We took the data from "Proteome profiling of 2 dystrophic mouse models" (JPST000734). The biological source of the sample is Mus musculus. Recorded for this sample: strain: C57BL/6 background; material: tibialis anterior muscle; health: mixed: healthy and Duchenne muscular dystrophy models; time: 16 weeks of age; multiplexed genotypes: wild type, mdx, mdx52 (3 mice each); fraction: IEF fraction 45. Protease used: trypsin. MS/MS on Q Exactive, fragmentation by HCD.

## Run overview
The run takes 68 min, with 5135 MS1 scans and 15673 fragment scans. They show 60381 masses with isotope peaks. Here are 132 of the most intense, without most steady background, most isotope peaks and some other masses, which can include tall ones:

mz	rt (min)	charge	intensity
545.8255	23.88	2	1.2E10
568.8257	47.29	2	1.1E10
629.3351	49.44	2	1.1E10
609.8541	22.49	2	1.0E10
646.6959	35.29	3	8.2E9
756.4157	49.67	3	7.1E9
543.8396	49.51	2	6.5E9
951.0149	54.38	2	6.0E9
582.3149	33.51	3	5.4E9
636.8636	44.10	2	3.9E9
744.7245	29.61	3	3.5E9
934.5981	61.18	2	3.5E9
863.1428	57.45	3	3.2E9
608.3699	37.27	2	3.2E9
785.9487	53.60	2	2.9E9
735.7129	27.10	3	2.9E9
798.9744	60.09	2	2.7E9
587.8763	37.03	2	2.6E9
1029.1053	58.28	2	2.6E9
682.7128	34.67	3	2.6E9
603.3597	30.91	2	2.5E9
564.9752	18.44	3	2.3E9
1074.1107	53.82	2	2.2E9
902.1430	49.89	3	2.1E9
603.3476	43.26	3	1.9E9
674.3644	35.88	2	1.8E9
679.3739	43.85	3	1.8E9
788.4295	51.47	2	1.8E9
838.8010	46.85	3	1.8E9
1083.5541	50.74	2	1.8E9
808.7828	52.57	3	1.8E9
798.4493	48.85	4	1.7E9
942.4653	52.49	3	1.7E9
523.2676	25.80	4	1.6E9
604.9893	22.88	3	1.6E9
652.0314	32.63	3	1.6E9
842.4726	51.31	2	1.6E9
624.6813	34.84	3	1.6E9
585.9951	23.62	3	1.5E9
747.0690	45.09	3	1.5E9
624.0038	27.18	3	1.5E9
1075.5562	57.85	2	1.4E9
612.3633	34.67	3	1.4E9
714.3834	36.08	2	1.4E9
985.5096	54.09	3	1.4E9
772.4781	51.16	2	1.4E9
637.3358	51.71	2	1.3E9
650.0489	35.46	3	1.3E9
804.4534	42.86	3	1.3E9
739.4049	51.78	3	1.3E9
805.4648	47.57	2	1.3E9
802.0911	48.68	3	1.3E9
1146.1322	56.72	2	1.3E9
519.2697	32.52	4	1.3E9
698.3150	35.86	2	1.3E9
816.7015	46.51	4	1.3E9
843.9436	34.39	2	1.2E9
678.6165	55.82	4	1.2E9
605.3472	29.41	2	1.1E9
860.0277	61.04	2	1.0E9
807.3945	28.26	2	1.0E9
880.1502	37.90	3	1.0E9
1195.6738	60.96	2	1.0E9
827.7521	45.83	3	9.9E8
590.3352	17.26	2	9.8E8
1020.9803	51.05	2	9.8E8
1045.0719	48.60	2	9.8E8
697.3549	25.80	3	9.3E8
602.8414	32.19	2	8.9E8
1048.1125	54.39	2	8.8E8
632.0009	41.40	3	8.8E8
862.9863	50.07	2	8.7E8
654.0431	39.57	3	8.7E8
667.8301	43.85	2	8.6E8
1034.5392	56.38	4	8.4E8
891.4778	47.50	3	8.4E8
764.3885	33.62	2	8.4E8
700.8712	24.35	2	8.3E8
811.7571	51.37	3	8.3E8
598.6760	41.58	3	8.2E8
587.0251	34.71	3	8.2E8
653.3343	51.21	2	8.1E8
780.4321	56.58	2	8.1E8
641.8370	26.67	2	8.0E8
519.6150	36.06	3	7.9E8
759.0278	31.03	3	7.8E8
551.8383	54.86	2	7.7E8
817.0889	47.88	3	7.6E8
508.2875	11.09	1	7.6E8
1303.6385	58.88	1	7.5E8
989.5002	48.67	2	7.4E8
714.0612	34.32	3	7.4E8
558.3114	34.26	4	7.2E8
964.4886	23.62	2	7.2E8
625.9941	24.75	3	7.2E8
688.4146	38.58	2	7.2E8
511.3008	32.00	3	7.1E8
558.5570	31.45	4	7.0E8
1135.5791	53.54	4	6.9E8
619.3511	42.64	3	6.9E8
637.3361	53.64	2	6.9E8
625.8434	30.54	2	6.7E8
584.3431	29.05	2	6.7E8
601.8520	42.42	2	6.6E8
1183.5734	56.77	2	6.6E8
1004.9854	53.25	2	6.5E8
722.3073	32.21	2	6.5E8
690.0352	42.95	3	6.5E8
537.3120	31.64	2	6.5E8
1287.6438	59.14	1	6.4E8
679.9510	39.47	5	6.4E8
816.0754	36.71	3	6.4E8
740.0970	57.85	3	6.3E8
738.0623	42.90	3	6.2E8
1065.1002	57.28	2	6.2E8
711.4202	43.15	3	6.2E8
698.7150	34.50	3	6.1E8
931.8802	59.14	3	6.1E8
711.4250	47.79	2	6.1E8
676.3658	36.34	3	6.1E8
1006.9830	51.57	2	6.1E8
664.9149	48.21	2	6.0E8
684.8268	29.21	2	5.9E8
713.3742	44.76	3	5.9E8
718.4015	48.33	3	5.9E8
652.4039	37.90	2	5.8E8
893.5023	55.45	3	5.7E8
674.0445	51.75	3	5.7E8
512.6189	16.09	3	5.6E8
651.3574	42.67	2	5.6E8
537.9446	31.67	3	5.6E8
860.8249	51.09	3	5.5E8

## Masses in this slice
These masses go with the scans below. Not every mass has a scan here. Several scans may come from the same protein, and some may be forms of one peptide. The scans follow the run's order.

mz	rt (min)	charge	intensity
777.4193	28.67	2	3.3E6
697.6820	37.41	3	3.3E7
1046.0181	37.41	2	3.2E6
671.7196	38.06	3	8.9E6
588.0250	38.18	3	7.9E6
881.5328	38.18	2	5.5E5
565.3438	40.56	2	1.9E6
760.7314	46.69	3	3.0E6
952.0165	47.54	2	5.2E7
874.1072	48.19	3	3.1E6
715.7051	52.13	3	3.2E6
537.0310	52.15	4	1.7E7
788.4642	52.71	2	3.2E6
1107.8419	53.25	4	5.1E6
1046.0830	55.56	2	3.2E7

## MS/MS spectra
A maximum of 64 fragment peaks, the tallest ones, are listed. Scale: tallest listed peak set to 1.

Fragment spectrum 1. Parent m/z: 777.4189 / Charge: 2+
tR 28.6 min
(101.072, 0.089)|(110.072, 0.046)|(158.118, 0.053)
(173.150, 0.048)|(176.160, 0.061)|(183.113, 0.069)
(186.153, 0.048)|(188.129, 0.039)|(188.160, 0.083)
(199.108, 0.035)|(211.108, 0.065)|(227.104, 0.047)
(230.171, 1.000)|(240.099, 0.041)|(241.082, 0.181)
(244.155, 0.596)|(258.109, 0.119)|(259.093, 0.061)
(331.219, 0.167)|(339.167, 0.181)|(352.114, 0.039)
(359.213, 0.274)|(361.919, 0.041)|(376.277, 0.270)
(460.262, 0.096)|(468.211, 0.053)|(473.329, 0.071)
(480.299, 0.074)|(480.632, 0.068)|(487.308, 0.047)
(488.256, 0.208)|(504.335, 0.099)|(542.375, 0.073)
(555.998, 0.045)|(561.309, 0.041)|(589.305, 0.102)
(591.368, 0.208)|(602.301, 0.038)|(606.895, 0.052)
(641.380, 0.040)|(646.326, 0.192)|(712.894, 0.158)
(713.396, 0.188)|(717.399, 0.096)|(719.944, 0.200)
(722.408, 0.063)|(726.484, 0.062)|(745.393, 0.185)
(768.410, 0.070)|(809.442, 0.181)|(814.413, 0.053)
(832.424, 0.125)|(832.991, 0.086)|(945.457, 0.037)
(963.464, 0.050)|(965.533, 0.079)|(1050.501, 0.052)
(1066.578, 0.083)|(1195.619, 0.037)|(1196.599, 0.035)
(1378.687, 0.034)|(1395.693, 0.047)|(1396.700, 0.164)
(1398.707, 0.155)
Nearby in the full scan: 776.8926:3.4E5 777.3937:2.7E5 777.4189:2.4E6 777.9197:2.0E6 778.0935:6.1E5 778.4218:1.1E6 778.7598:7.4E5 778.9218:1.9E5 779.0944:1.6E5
Peptide: (tmt)-EETGVSMSQK(tmt)
Match confidence: 0.99
Protein: Mitochondrial import inner membrane translocase subunit Tim21 (Timm21, Q8CCM6)
Annotated peaks: 101.072 imm Q; 230.171 tag ion; 331.219 a1; 359.213 b1; 376.277 y1; 460.262 a2; 487.308 y2-NH3; 488.256 b2; 504.335 y2; 561.309 a3; 589.305 b3; 591.368 y3; 646.326 b4; 717.399 a5; 722.408 y4; 745.393 b5; 768.410 parent-H2O(2+); 809.442 y5; 814.413 b6-H2O; 832.424 b6; 945.457 b7-H2O; 963.464 b7; 965.533 y7; 1050.501 b8; 1066.578 y8; 1195.619 y9

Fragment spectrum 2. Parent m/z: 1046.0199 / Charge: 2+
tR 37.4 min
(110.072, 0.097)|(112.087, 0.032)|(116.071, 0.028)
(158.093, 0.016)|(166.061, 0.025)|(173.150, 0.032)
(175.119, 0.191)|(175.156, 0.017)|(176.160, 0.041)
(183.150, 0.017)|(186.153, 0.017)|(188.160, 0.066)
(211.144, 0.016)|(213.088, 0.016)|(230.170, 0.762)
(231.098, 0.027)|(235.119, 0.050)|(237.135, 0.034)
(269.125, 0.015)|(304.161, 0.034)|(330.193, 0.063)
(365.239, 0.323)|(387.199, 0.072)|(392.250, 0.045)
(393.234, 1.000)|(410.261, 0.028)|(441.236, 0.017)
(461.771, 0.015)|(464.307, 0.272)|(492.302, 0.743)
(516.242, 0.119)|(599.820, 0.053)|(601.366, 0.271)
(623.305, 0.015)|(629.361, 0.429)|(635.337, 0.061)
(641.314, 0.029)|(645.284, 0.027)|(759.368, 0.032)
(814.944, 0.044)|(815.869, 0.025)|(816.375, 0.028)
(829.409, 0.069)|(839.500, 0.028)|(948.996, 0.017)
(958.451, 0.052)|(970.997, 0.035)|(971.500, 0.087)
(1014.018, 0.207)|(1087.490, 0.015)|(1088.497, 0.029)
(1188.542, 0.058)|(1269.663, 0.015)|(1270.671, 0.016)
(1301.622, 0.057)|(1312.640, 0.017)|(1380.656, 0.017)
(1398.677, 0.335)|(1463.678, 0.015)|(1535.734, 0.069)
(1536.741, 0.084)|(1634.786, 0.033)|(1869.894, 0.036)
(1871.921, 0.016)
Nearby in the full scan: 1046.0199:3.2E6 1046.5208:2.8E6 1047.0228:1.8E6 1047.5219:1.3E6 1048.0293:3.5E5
Peptide: (tmt)-YVHPLTEEAIEEM(ox)ER
Match confidence: 0.99
Protein: Ferrochelatase, mitochondrial (Fech, P22315)
Annotated peaks: 110.072 imm H; 112.087 imm R-NH3; 158.093 y1-NH3; 175.119 y1; 183.150 internal PL-CO; 211.144 internal PL; 213.088 internal TE-H2O; 230.170 tag ion; 231.098 internal TE; 235.119 internal HP; 237.135 internal VH; 304.161 y2; 365.239 a1; 387.199 y3-CH4SO; 393.234 b1; 441.236 internal PLTE; 464.307 a2; 492.302 b2; 516.242 y4-CH4SO; 599.820 b8(2+); 601.366 a3; 629.361 b3; 635.337 b9(2+); 641.314 internal PLTEEA; 645.284 y5-CH4SO; 829.409 y7-CH4SO; 839.500 b5; 958.451 y8-CH4SO; 1014.018 parent-CH4SO(2+); 1087.490 y9-CH4SO; 1188.542 y10-CH4SO; 1269.663 b9; 1270.671 b9+i; 1301.622 y11-CH4SO; 1398.677 y12-CH4SO; 1535.734 y13-CH4SO; 1536.741 y13-CH4SO+i

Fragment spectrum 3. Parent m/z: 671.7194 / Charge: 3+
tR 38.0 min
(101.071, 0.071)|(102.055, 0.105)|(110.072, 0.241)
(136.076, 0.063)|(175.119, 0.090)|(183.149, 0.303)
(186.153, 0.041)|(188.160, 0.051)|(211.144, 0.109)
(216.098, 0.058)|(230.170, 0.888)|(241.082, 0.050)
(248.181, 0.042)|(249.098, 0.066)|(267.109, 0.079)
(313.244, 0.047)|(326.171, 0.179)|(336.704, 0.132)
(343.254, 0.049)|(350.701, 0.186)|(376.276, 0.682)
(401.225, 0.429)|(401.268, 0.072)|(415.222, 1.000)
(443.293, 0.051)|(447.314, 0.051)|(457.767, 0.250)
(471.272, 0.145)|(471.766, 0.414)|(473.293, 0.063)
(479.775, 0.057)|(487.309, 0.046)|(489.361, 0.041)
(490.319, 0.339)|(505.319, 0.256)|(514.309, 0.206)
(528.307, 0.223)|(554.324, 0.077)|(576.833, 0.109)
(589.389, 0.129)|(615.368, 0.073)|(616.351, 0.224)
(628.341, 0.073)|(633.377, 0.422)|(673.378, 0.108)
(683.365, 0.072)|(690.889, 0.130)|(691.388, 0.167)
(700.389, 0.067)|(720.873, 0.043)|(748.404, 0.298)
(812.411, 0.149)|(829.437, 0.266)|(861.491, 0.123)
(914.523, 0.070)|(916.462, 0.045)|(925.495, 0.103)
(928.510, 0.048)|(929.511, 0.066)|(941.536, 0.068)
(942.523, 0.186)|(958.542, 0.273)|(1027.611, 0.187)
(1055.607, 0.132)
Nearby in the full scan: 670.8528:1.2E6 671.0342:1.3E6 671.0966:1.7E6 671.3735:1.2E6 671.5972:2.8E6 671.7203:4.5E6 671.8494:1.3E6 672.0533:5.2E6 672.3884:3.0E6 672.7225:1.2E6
Peptide: (tmt)-GRQEEILPLDQEK(tmt)
Match confidence: 0.99
Protein: Isoform 3 of Titin (Ttn, A2ASS6-3)
Annotated peaks: 101.071 imm Q; 102.055 imm E; 183.149 internal LP-CO; 211.144 internal LP; 230.170 tag ion; 326.171 internal PLD; 350.701 b4(2+); 376.276 y1; 415.222 b5(2+); 443.293 b2; 471.766 b6(2+); 479.775 y6(2+); 487.309 y2-H2O; 505.319 y2; 528.307 b7(2+); 554.324 b3-NH3; 576.833 b8(2+); 615.368 y3-H2O; 616.351 y3-NH3; 633.377 y3; 683.365 b4-NH3; 690.889 b10(2+); 691.388 b10(2+)+i; 700.389 b4; 748.404 y4; 812.411 b5-NH3; 829.437 b5; 861.491 y5; 914.523 a6; 925.495 b6-NH3; 942.523 b6; 958.542 y6; 1027.611 a7; 1055.607 b7

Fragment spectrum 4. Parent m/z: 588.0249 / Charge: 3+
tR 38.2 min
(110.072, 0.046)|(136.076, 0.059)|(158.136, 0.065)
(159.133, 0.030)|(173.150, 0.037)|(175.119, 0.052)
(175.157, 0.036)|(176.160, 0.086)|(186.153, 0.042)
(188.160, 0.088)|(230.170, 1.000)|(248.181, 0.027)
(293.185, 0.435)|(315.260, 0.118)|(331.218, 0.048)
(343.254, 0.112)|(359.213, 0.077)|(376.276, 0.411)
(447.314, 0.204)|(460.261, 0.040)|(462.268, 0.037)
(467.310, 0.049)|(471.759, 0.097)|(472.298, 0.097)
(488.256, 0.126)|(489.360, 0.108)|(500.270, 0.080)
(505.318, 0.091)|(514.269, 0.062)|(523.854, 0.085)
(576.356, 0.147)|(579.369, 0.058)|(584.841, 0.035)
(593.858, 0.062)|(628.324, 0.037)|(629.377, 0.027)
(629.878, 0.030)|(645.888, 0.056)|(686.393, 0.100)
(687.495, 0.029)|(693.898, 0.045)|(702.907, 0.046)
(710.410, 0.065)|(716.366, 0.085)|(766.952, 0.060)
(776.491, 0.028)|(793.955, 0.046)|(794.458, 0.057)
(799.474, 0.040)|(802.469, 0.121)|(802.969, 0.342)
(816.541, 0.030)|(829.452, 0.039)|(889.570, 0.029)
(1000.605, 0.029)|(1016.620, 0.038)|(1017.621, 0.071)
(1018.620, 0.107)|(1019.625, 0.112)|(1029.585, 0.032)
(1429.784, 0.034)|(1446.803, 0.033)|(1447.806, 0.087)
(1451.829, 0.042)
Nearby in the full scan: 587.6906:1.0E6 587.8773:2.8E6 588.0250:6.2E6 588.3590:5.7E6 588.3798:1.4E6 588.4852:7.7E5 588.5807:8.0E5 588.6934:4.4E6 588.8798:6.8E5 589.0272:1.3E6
Peptide: (tmt)-IEDELK(tmt)AEK(tmt)
Match confidence: 0.99
Protein: Isoform 2 of Leucine-rich repeat flightless-interacting protein 1 (Lrrfip1, Q3UZ39-2) (or a close relative)
Annotated peaks: 230.170 tag ion; 315.260 a1; 343.254 b1; 376.276 y1; 467.310 y4(2+); 472.298 b2; 505.318 y2; 523.854 y5(2+); 576.356 y3; 579.369 y6-H2O(2+); 593.858 b6(2+); 629.377 b7(2+); 629.878 b7(2+)+i; 645.888 y7(2+); 693.898 b8(2+); 710.410 y8(2+); 716.366 b4; 829.452 b5

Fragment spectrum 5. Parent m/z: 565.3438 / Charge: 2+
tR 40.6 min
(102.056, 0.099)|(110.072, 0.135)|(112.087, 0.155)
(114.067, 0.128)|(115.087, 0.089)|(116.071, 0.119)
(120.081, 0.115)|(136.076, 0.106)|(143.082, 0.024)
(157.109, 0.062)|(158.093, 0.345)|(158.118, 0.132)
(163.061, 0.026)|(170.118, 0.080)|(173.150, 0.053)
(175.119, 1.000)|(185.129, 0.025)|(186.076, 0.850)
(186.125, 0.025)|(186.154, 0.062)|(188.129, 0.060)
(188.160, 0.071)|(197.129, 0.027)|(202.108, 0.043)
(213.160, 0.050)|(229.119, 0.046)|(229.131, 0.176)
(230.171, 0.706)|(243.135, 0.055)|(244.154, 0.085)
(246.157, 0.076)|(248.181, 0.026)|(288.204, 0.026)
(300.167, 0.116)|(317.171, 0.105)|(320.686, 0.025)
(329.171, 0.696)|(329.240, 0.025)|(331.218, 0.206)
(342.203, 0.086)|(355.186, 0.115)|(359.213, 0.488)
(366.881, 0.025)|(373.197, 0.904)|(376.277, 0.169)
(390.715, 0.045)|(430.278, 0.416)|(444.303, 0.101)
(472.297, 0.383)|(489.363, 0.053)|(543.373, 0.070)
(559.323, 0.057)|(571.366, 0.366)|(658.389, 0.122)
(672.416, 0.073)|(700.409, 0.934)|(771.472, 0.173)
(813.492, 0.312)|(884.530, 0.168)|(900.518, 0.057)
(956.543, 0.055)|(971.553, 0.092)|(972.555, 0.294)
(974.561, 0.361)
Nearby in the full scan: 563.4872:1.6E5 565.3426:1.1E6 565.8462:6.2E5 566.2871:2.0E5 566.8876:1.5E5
Peptide: (tmt)-Q(deam)LVEIAAR
Match confidence: 0.99
Protein: Voltage-dependent calcium channel subunit alpha-2/delta-1 (Cacna2d1, O08532)
Annotated peaks: 102.056 imm E; 112.087 imm R-NH3; 115.087 internal AA-CO; 143.082 internal AA; 157.109 y1-H2O; 158.093 y1-NH3; 175.119 y1; 185.129 internal IA; 213.160 internal LV; 229.119 internal VE; 229.131 y2-NH3; 230.171 tag ion; 243.135 internal EI; 246.157 y2; 300.167 y3-NH3; 331.218 a1; 342.203 internal LVE; 359.213 b1; 430.278 y4; 444.303 a2; 472.297 b2; 543.373 a3; 559.323 y5; 571.366 b3; 658.389 y6; 672.416 a4; 700.409 b4; 771.472 y7; 813.492 b5; 884.530 b6

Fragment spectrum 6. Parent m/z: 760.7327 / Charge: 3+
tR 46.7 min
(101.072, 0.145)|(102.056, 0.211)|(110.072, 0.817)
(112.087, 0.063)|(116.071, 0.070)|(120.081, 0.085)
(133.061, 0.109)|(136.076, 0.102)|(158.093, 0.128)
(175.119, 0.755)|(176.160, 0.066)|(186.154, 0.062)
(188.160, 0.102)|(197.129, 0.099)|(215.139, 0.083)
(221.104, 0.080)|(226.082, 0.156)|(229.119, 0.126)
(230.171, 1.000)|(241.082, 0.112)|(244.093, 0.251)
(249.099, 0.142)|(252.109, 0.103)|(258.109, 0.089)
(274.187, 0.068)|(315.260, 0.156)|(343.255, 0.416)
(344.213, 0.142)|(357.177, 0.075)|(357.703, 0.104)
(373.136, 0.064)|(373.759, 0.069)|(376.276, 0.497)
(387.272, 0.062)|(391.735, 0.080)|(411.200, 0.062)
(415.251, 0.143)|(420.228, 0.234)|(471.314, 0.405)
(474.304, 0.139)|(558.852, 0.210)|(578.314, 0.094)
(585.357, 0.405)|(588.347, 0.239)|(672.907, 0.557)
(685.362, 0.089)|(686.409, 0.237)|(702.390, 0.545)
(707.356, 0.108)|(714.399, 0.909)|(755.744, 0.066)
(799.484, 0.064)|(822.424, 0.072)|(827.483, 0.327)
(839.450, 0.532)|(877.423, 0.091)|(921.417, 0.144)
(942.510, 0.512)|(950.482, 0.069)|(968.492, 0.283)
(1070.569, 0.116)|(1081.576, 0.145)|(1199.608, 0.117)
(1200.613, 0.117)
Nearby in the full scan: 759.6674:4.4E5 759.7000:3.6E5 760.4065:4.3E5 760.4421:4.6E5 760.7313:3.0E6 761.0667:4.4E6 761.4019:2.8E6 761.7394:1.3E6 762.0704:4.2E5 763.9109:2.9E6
Peptide: (tmt)-LQNEIDQELEHNNSLVR
Match confidence: 0.99
Protein: PDZ domain-containing protein 8 (Pdzd8, B9EJ80)
Annotated peaks: 101.072 imm Q; 102.056 imm E; 110.072 imm H; 112.087 imm R-NH3; 158.093 y1-NH3; 175.119 y1; 226.082 internal NE-H2O; 229.119 internal ID; 230.171 tag ion; 244.093 internal NE; 252.109 internal HN; 258.109 internal QE; 274.187 y2; 315.260 a1; 343.255 b1; 357.177 internal NEI; 373.136 internal DQE; 387.272 y3; 420.228 y7(2+); 471.314 b2; 474.304 y4; 585.357 b3; 588.347 y5; 685.362 y6-NH3; 702.390 y6; 714.399 b4; 799.484 a5; 822.424 y7-NH3; 827.483 b5; 839.450 y7; 942.510 b6; 950.482 y8-H2O; 968.492 y8; 1070.569 b7; 1081.576 y9; 1199.608 b8; 1200.613 b8+i

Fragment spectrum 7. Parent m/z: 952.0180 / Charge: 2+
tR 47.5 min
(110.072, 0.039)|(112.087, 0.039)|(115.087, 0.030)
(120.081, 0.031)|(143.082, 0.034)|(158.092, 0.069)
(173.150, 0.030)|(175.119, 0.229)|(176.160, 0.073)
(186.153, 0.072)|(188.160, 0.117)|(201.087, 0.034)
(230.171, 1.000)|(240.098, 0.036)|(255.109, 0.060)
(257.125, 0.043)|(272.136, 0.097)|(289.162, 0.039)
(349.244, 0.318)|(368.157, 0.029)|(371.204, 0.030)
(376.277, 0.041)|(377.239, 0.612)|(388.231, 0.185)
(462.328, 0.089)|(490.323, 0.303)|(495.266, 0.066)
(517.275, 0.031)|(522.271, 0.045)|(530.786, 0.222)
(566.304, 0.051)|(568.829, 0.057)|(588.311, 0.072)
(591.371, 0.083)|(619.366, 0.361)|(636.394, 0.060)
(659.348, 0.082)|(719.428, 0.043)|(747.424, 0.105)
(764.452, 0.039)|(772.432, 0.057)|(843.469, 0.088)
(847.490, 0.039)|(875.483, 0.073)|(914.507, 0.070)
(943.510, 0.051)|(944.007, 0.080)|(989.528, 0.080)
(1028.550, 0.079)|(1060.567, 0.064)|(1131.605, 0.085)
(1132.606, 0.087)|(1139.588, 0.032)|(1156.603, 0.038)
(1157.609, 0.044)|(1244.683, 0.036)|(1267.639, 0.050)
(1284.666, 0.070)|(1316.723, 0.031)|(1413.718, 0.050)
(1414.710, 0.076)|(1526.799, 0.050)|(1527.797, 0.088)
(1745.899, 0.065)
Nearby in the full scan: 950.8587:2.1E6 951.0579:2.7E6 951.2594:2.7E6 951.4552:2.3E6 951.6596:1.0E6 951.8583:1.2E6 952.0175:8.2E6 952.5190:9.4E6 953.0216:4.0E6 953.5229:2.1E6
Peptide: (tmt)-FLEQQNAALAAEVNR
Match confidence: 0.99
Protein: Desmin (Des, P31001)
Annotated peaks: 112.087 imm R-NH3; 115.087 internal AA-CO; 120.081 imm F; 143.082 internal AA; 158.092 y1-NH3; 175.119 y1; 201.087 internal AE; 230.171 tag ion; 257.125 internal QQ; 272.136 y2-NH3; 289.162 y2; 349.244 a1; 371.204 y3-NH3; 377.239 b1; 388.231 y3; 462.328 a2; 490.323 b2; 517.275 y4; 588.311 y5; 591.371 a3; 619.366 b3; 659.348 y6; 719.428 a4; 747.424 b4; 772.432 y7; 843.469 y8; 847.490 a5; 875.483 b5; 914.507 y9; 943.510 parent-NH3(2+); 944.007 parent-NH3(2+)+i; 989.528 b6; 1028.550 y10; 1060.567 b7; 1131.605 b8; 1132.606 b8+i; 1139.588 y11-NH3; 1156.603 y11; 1157.609 y11+i; 1244.683 b9; 1267.639 y12-NH3; 1284.666 y12; 1413.718 y13; 1414.710 y13+i; 1526.799 y14; 1527.797 y14+i

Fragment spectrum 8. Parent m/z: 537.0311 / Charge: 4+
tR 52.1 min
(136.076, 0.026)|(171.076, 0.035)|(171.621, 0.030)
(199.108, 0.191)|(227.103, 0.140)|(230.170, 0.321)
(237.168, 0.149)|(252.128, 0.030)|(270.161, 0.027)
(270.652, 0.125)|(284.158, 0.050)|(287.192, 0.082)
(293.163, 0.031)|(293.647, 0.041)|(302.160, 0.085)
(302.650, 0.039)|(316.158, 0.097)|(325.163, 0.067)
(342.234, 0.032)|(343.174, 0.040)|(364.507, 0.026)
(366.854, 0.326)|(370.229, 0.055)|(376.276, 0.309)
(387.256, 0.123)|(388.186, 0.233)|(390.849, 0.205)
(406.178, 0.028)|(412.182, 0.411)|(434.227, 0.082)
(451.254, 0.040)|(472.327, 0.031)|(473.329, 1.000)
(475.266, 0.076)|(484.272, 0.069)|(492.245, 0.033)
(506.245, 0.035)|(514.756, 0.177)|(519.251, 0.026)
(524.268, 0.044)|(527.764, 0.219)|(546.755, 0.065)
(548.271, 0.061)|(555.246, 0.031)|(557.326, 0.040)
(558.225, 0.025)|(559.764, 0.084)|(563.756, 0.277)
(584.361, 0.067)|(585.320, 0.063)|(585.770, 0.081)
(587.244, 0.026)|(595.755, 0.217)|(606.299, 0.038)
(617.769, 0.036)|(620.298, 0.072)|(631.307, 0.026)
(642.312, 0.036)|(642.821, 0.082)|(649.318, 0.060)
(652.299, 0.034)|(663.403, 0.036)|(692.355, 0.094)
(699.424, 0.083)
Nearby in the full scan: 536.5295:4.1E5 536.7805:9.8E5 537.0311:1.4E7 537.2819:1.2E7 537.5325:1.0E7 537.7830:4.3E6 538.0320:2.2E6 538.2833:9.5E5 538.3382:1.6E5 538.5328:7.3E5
Peptide: (tmt)-GM(ox)NTLVGYDLVPEPK(tmt), carrying a calcium ion in place of two protons (+37.947 Da) at an undetermined site
Match confidence: 0.90
Protein: Cytochrome c oxidase subunit 5A, mitochondrial (Cox5a, P12787)
Annotated peaks: 136.076 imm Y; 230.170 tag ion; 237.168 y2(2+); 287.192 b1; 370.229 b2-CH4SO; 376.276 y1; 434.227 b2; 473.329 y2; 484.272 b3-CH4SO; 524.268 y7-NH3(2+); 548.271 b3; 584.361 y3-H2O; 585.320 b4-CH4SO; 631.307 b4-H2O; 642.821 y9(2+); 649.318 b4; 692.355 y10(2+); 699.424 y4

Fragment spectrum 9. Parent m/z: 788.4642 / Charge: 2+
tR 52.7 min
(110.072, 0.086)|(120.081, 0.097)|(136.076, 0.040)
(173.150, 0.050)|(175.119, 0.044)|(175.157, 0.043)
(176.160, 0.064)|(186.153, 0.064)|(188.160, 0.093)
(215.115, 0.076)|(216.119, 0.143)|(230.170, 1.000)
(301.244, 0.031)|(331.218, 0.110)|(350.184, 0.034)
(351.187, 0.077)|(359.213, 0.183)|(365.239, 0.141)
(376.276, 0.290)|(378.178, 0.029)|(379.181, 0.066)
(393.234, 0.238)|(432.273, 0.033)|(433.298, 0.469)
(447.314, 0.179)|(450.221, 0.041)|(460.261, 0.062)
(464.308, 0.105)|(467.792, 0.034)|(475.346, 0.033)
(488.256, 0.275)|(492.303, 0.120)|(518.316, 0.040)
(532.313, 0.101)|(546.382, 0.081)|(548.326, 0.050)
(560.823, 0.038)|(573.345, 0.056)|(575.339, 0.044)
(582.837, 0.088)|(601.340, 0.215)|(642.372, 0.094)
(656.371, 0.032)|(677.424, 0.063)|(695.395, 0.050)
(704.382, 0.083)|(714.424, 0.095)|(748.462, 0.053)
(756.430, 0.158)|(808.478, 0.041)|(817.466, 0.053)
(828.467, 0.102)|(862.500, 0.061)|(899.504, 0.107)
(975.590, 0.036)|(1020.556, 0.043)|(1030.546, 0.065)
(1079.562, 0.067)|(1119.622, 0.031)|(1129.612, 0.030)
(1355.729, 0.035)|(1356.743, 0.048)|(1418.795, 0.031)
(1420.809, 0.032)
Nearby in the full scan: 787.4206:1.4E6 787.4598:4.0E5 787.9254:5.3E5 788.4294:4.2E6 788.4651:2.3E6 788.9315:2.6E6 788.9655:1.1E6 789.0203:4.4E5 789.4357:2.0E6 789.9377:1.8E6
Peptide: (tmt)-EELLNAMVAK(tmt)
Match confidence: 0.99
Protein: Coronin-7 (Coro7, Q9D2V7)
Annotated peaks: 230.170 tag ion; 331.218 a1; 359.213 b1; 376.276 y1; 447.314 y2; 460.261 a2; 488.256 b2; 546.382 y3; 573.345 a3; 601.340 b3; 677.424 y4; 714.424 b4; 748.462 y5; 828.467 b5; 862.500 y6; 899.504 b6; 975.590 y7; 1030.546 b7; 1129.612 b8

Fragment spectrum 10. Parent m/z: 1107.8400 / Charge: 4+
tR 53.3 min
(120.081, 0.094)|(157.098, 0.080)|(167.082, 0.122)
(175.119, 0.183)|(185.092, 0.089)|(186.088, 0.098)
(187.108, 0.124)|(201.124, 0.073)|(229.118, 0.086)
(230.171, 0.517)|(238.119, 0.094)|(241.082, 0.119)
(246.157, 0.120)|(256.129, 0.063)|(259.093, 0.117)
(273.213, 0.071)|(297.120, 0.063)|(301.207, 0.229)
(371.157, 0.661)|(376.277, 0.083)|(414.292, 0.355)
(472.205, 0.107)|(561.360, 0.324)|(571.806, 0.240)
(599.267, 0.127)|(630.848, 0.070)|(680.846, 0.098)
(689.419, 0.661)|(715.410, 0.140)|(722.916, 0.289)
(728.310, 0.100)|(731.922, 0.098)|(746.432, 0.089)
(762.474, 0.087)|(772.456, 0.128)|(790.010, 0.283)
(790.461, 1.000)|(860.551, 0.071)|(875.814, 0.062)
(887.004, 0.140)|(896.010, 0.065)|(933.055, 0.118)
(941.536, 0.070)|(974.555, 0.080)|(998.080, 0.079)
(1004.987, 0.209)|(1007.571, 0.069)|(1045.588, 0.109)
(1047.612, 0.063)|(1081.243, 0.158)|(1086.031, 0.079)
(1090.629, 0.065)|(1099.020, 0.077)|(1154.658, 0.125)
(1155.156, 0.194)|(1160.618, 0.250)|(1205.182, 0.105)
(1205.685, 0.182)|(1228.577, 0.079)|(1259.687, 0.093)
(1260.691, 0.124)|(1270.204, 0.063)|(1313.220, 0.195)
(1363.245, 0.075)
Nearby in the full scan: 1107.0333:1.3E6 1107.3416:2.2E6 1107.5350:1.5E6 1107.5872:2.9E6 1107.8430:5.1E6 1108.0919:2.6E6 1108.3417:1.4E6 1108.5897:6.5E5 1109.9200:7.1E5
Peptide: (tmt)-ALFQTPSADVEEANVSETGASVENGDK(tmt)TFISQLK(tmt)R selected as M+2
Match confidence: 0.65
Alternative assignments: (tmt)-ALFQTPSADVEEAN(deam)VSETGASVENGDK(tmt)TFISQLK(tmt)R selected as M+1 (0.30)
Protein: Isoform 3 of Titin (Ttn, A2ASS6-3)
Annotated peaks (best match): 120.081 imm F; 157.098 internal PS-CO; 167.082 internal PS-H2O; 175.119 y1; 185.092 internal PS; 186.088 internal AN; 187.108 internal VS; 201.124 internal IS; 229.118 internal VE; 230.171 tag ion; 238.119 internal PSA-H2O; 241.082 internal EE-H2O; 256.129 internal PSA; 259.093 internal EE; 273.213 a1; 301.207 b1; 371.157 internal PSAD; 414.292 b2; 561.360 b3; 599.267 internal PSADVE; 689.419 b4; 762.474 a5; 772.456 b5-H2O; 790.010 y9(2+); 790.461 b5; 860.551 y5; 875.814 y20(3+); 933.055 y12(2+); 974.555 b7; 1045.588 b8; 1090.629 y15(2+); 1154.658 y17(2+); 1155.156 y17(2+)+i; 1160.618 b9; 1205.182 y18(2+); 1205.685 y18(2+)+i; 1259.687 b10; 1260.691 y19-H2O(2+); 1313.220 y20(2+)

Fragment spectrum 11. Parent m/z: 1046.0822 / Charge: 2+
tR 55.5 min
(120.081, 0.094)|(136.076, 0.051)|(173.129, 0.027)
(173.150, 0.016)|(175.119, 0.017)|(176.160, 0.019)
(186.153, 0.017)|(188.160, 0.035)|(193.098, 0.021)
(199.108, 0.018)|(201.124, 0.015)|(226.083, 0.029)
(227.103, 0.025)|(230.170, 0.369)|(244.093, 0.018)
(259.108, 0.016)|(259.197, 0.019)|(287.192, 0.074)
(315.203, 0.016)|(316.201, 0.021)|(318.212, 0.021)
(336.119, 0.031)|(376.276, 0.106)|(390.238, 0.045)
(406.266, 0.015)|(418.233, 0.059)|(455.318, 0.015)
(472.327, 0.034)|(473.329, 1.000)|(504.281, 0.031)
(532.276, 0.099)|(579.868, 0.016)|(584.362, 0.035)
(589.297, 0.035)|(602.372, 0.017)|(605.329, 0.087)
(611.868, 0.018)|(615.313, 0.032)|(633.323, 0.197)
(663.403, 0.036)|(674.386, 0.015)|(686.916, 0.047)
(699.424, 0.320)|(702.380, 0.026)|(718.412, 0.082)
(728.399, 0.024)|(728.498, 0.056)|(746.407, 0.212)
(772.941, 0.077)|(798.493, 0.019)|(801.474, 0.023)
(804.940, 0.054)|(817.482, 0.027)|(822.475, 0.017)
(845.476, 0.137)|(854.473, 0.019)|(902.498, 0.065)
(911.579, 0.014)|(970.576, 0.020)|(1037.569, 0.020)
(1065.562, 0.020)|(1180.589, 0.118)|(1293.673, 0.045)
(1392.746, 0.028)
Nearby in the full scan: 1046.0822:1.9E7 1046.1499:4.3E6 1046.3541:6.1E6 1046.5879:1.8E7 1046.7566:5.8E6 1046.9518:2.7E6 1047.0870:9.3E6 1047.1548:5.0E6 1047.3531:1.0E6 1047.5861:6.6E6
Compared with scan 8, this peptide measures about 53.95 Da lighter. The peaks in common include scan 8's b1, y1, y2 and y4.
Peptide: (tmt)-GMNTLVGYDLVPEPK(tmt)
Match confidence: 0.99
Protein: Cytochrome c oxidase subunit 5A, mitochondrial (Cox5a, P12787)
Annotated peaks: 136.076 imm Y; 199.108 internal PE-CO; 227.103 internal PE; 230.170 tag ion; 259.197 a1; 287.192 b1; 336.119 internal GYD; 376.276 y1; 390.238 a2; 418.233 b2; 455.318 y2-H2O; 473.329 y2; 504.281 a3; 532.276 b3; 584.362 y3-H2O; 602.372 y3; 605.329 a4; 615.313 b4-H2O; 633.323 b4; 699.424 y4; 718.412 a5; 728.399 b5-H2O; 746.407 b5; 798.493 y5; 817.482 a6; 845.476 b6; 902.498 b7; 911.579 y6; 1037.569 parent-NH3(2+); 1065.562 b8; 1180.589 b9; 1293.673 b10; 1392.746 b11

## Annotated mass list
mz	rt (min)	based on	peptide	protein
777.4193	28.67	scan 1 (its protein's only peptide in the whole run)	(tmt)-EETGVSMSQK(tmt)	Timm21 (rests on one peptide)
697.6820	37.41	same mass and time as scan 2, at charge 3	(tmt)-YVHPLTEEAIEEM(ox)ER	Fech
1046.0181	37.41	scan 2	(tmt)-YVHPLTEEAIEEM(ox)ER	Fech
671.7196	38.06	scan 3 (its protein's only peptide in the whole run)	(tmt)-GRQEEILPLDQEK(tmt)	Ttn (rests on one peptide)
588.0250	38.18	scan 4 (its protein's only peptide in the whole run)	(tmt)-IEDELK(tmt)AEK(tmt)	Lrrfip1 (or a close relative) (rests on one peptide)
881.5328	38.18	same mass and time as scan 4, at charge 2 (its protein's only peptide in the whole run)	(tmt)-IEDELK(tmt)AEK(tmt)	Lrrfip1 (or a close relative) (rests on one peptide)
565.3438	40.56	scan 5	(tmt)-Q(deam)LVEIAAR	Cacna2d1
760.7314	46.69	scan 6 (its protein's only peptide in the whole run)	(tmt)-LQNEIDQELEHNNSLVR	Pdzd8 (rests on one peptide)
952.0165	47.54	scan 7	(tmt)-FLEQQNAALAAEVNR	Des
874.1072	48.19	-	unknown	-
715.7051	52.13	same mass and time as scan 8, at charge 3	(tmt)-GM(ox)NTLVGYDLVPEPK(tmt) and a calcium ion in place of two protons (+37.947 Da), position not fixed by the fragments	Cox5a
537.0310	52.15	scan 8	(tmt)-GM(ox)NTLVGYDLVPEPK(tmt) plus a calcium ion in place of two protons (+37.947 Da), site not determined	Cox5a
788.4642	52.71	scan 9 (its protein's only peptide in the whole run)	(tmt)-EELLNAMVAK(tmt)	Coro7 (rests on one peptide)
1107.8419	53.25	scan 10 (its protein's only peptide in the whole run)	(tmt)-ALFQTPSADVEEANVSETGASVENGDK(tmt)TFISQLK(tmt)R selected as M+2 (uncertain)	Ttn (rests on one peptide)
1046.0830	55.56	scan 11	(tmt)-GMNTLVGYDLVPEPK(tmt)	Cox5a

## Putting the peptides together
- Scans 3 and 10: 2 peptides of Isoform 3 of Titin (Ttn, A2ASS6-3). These scans cover residues 4499-4511 and 4635-4669 of its 5508 residues.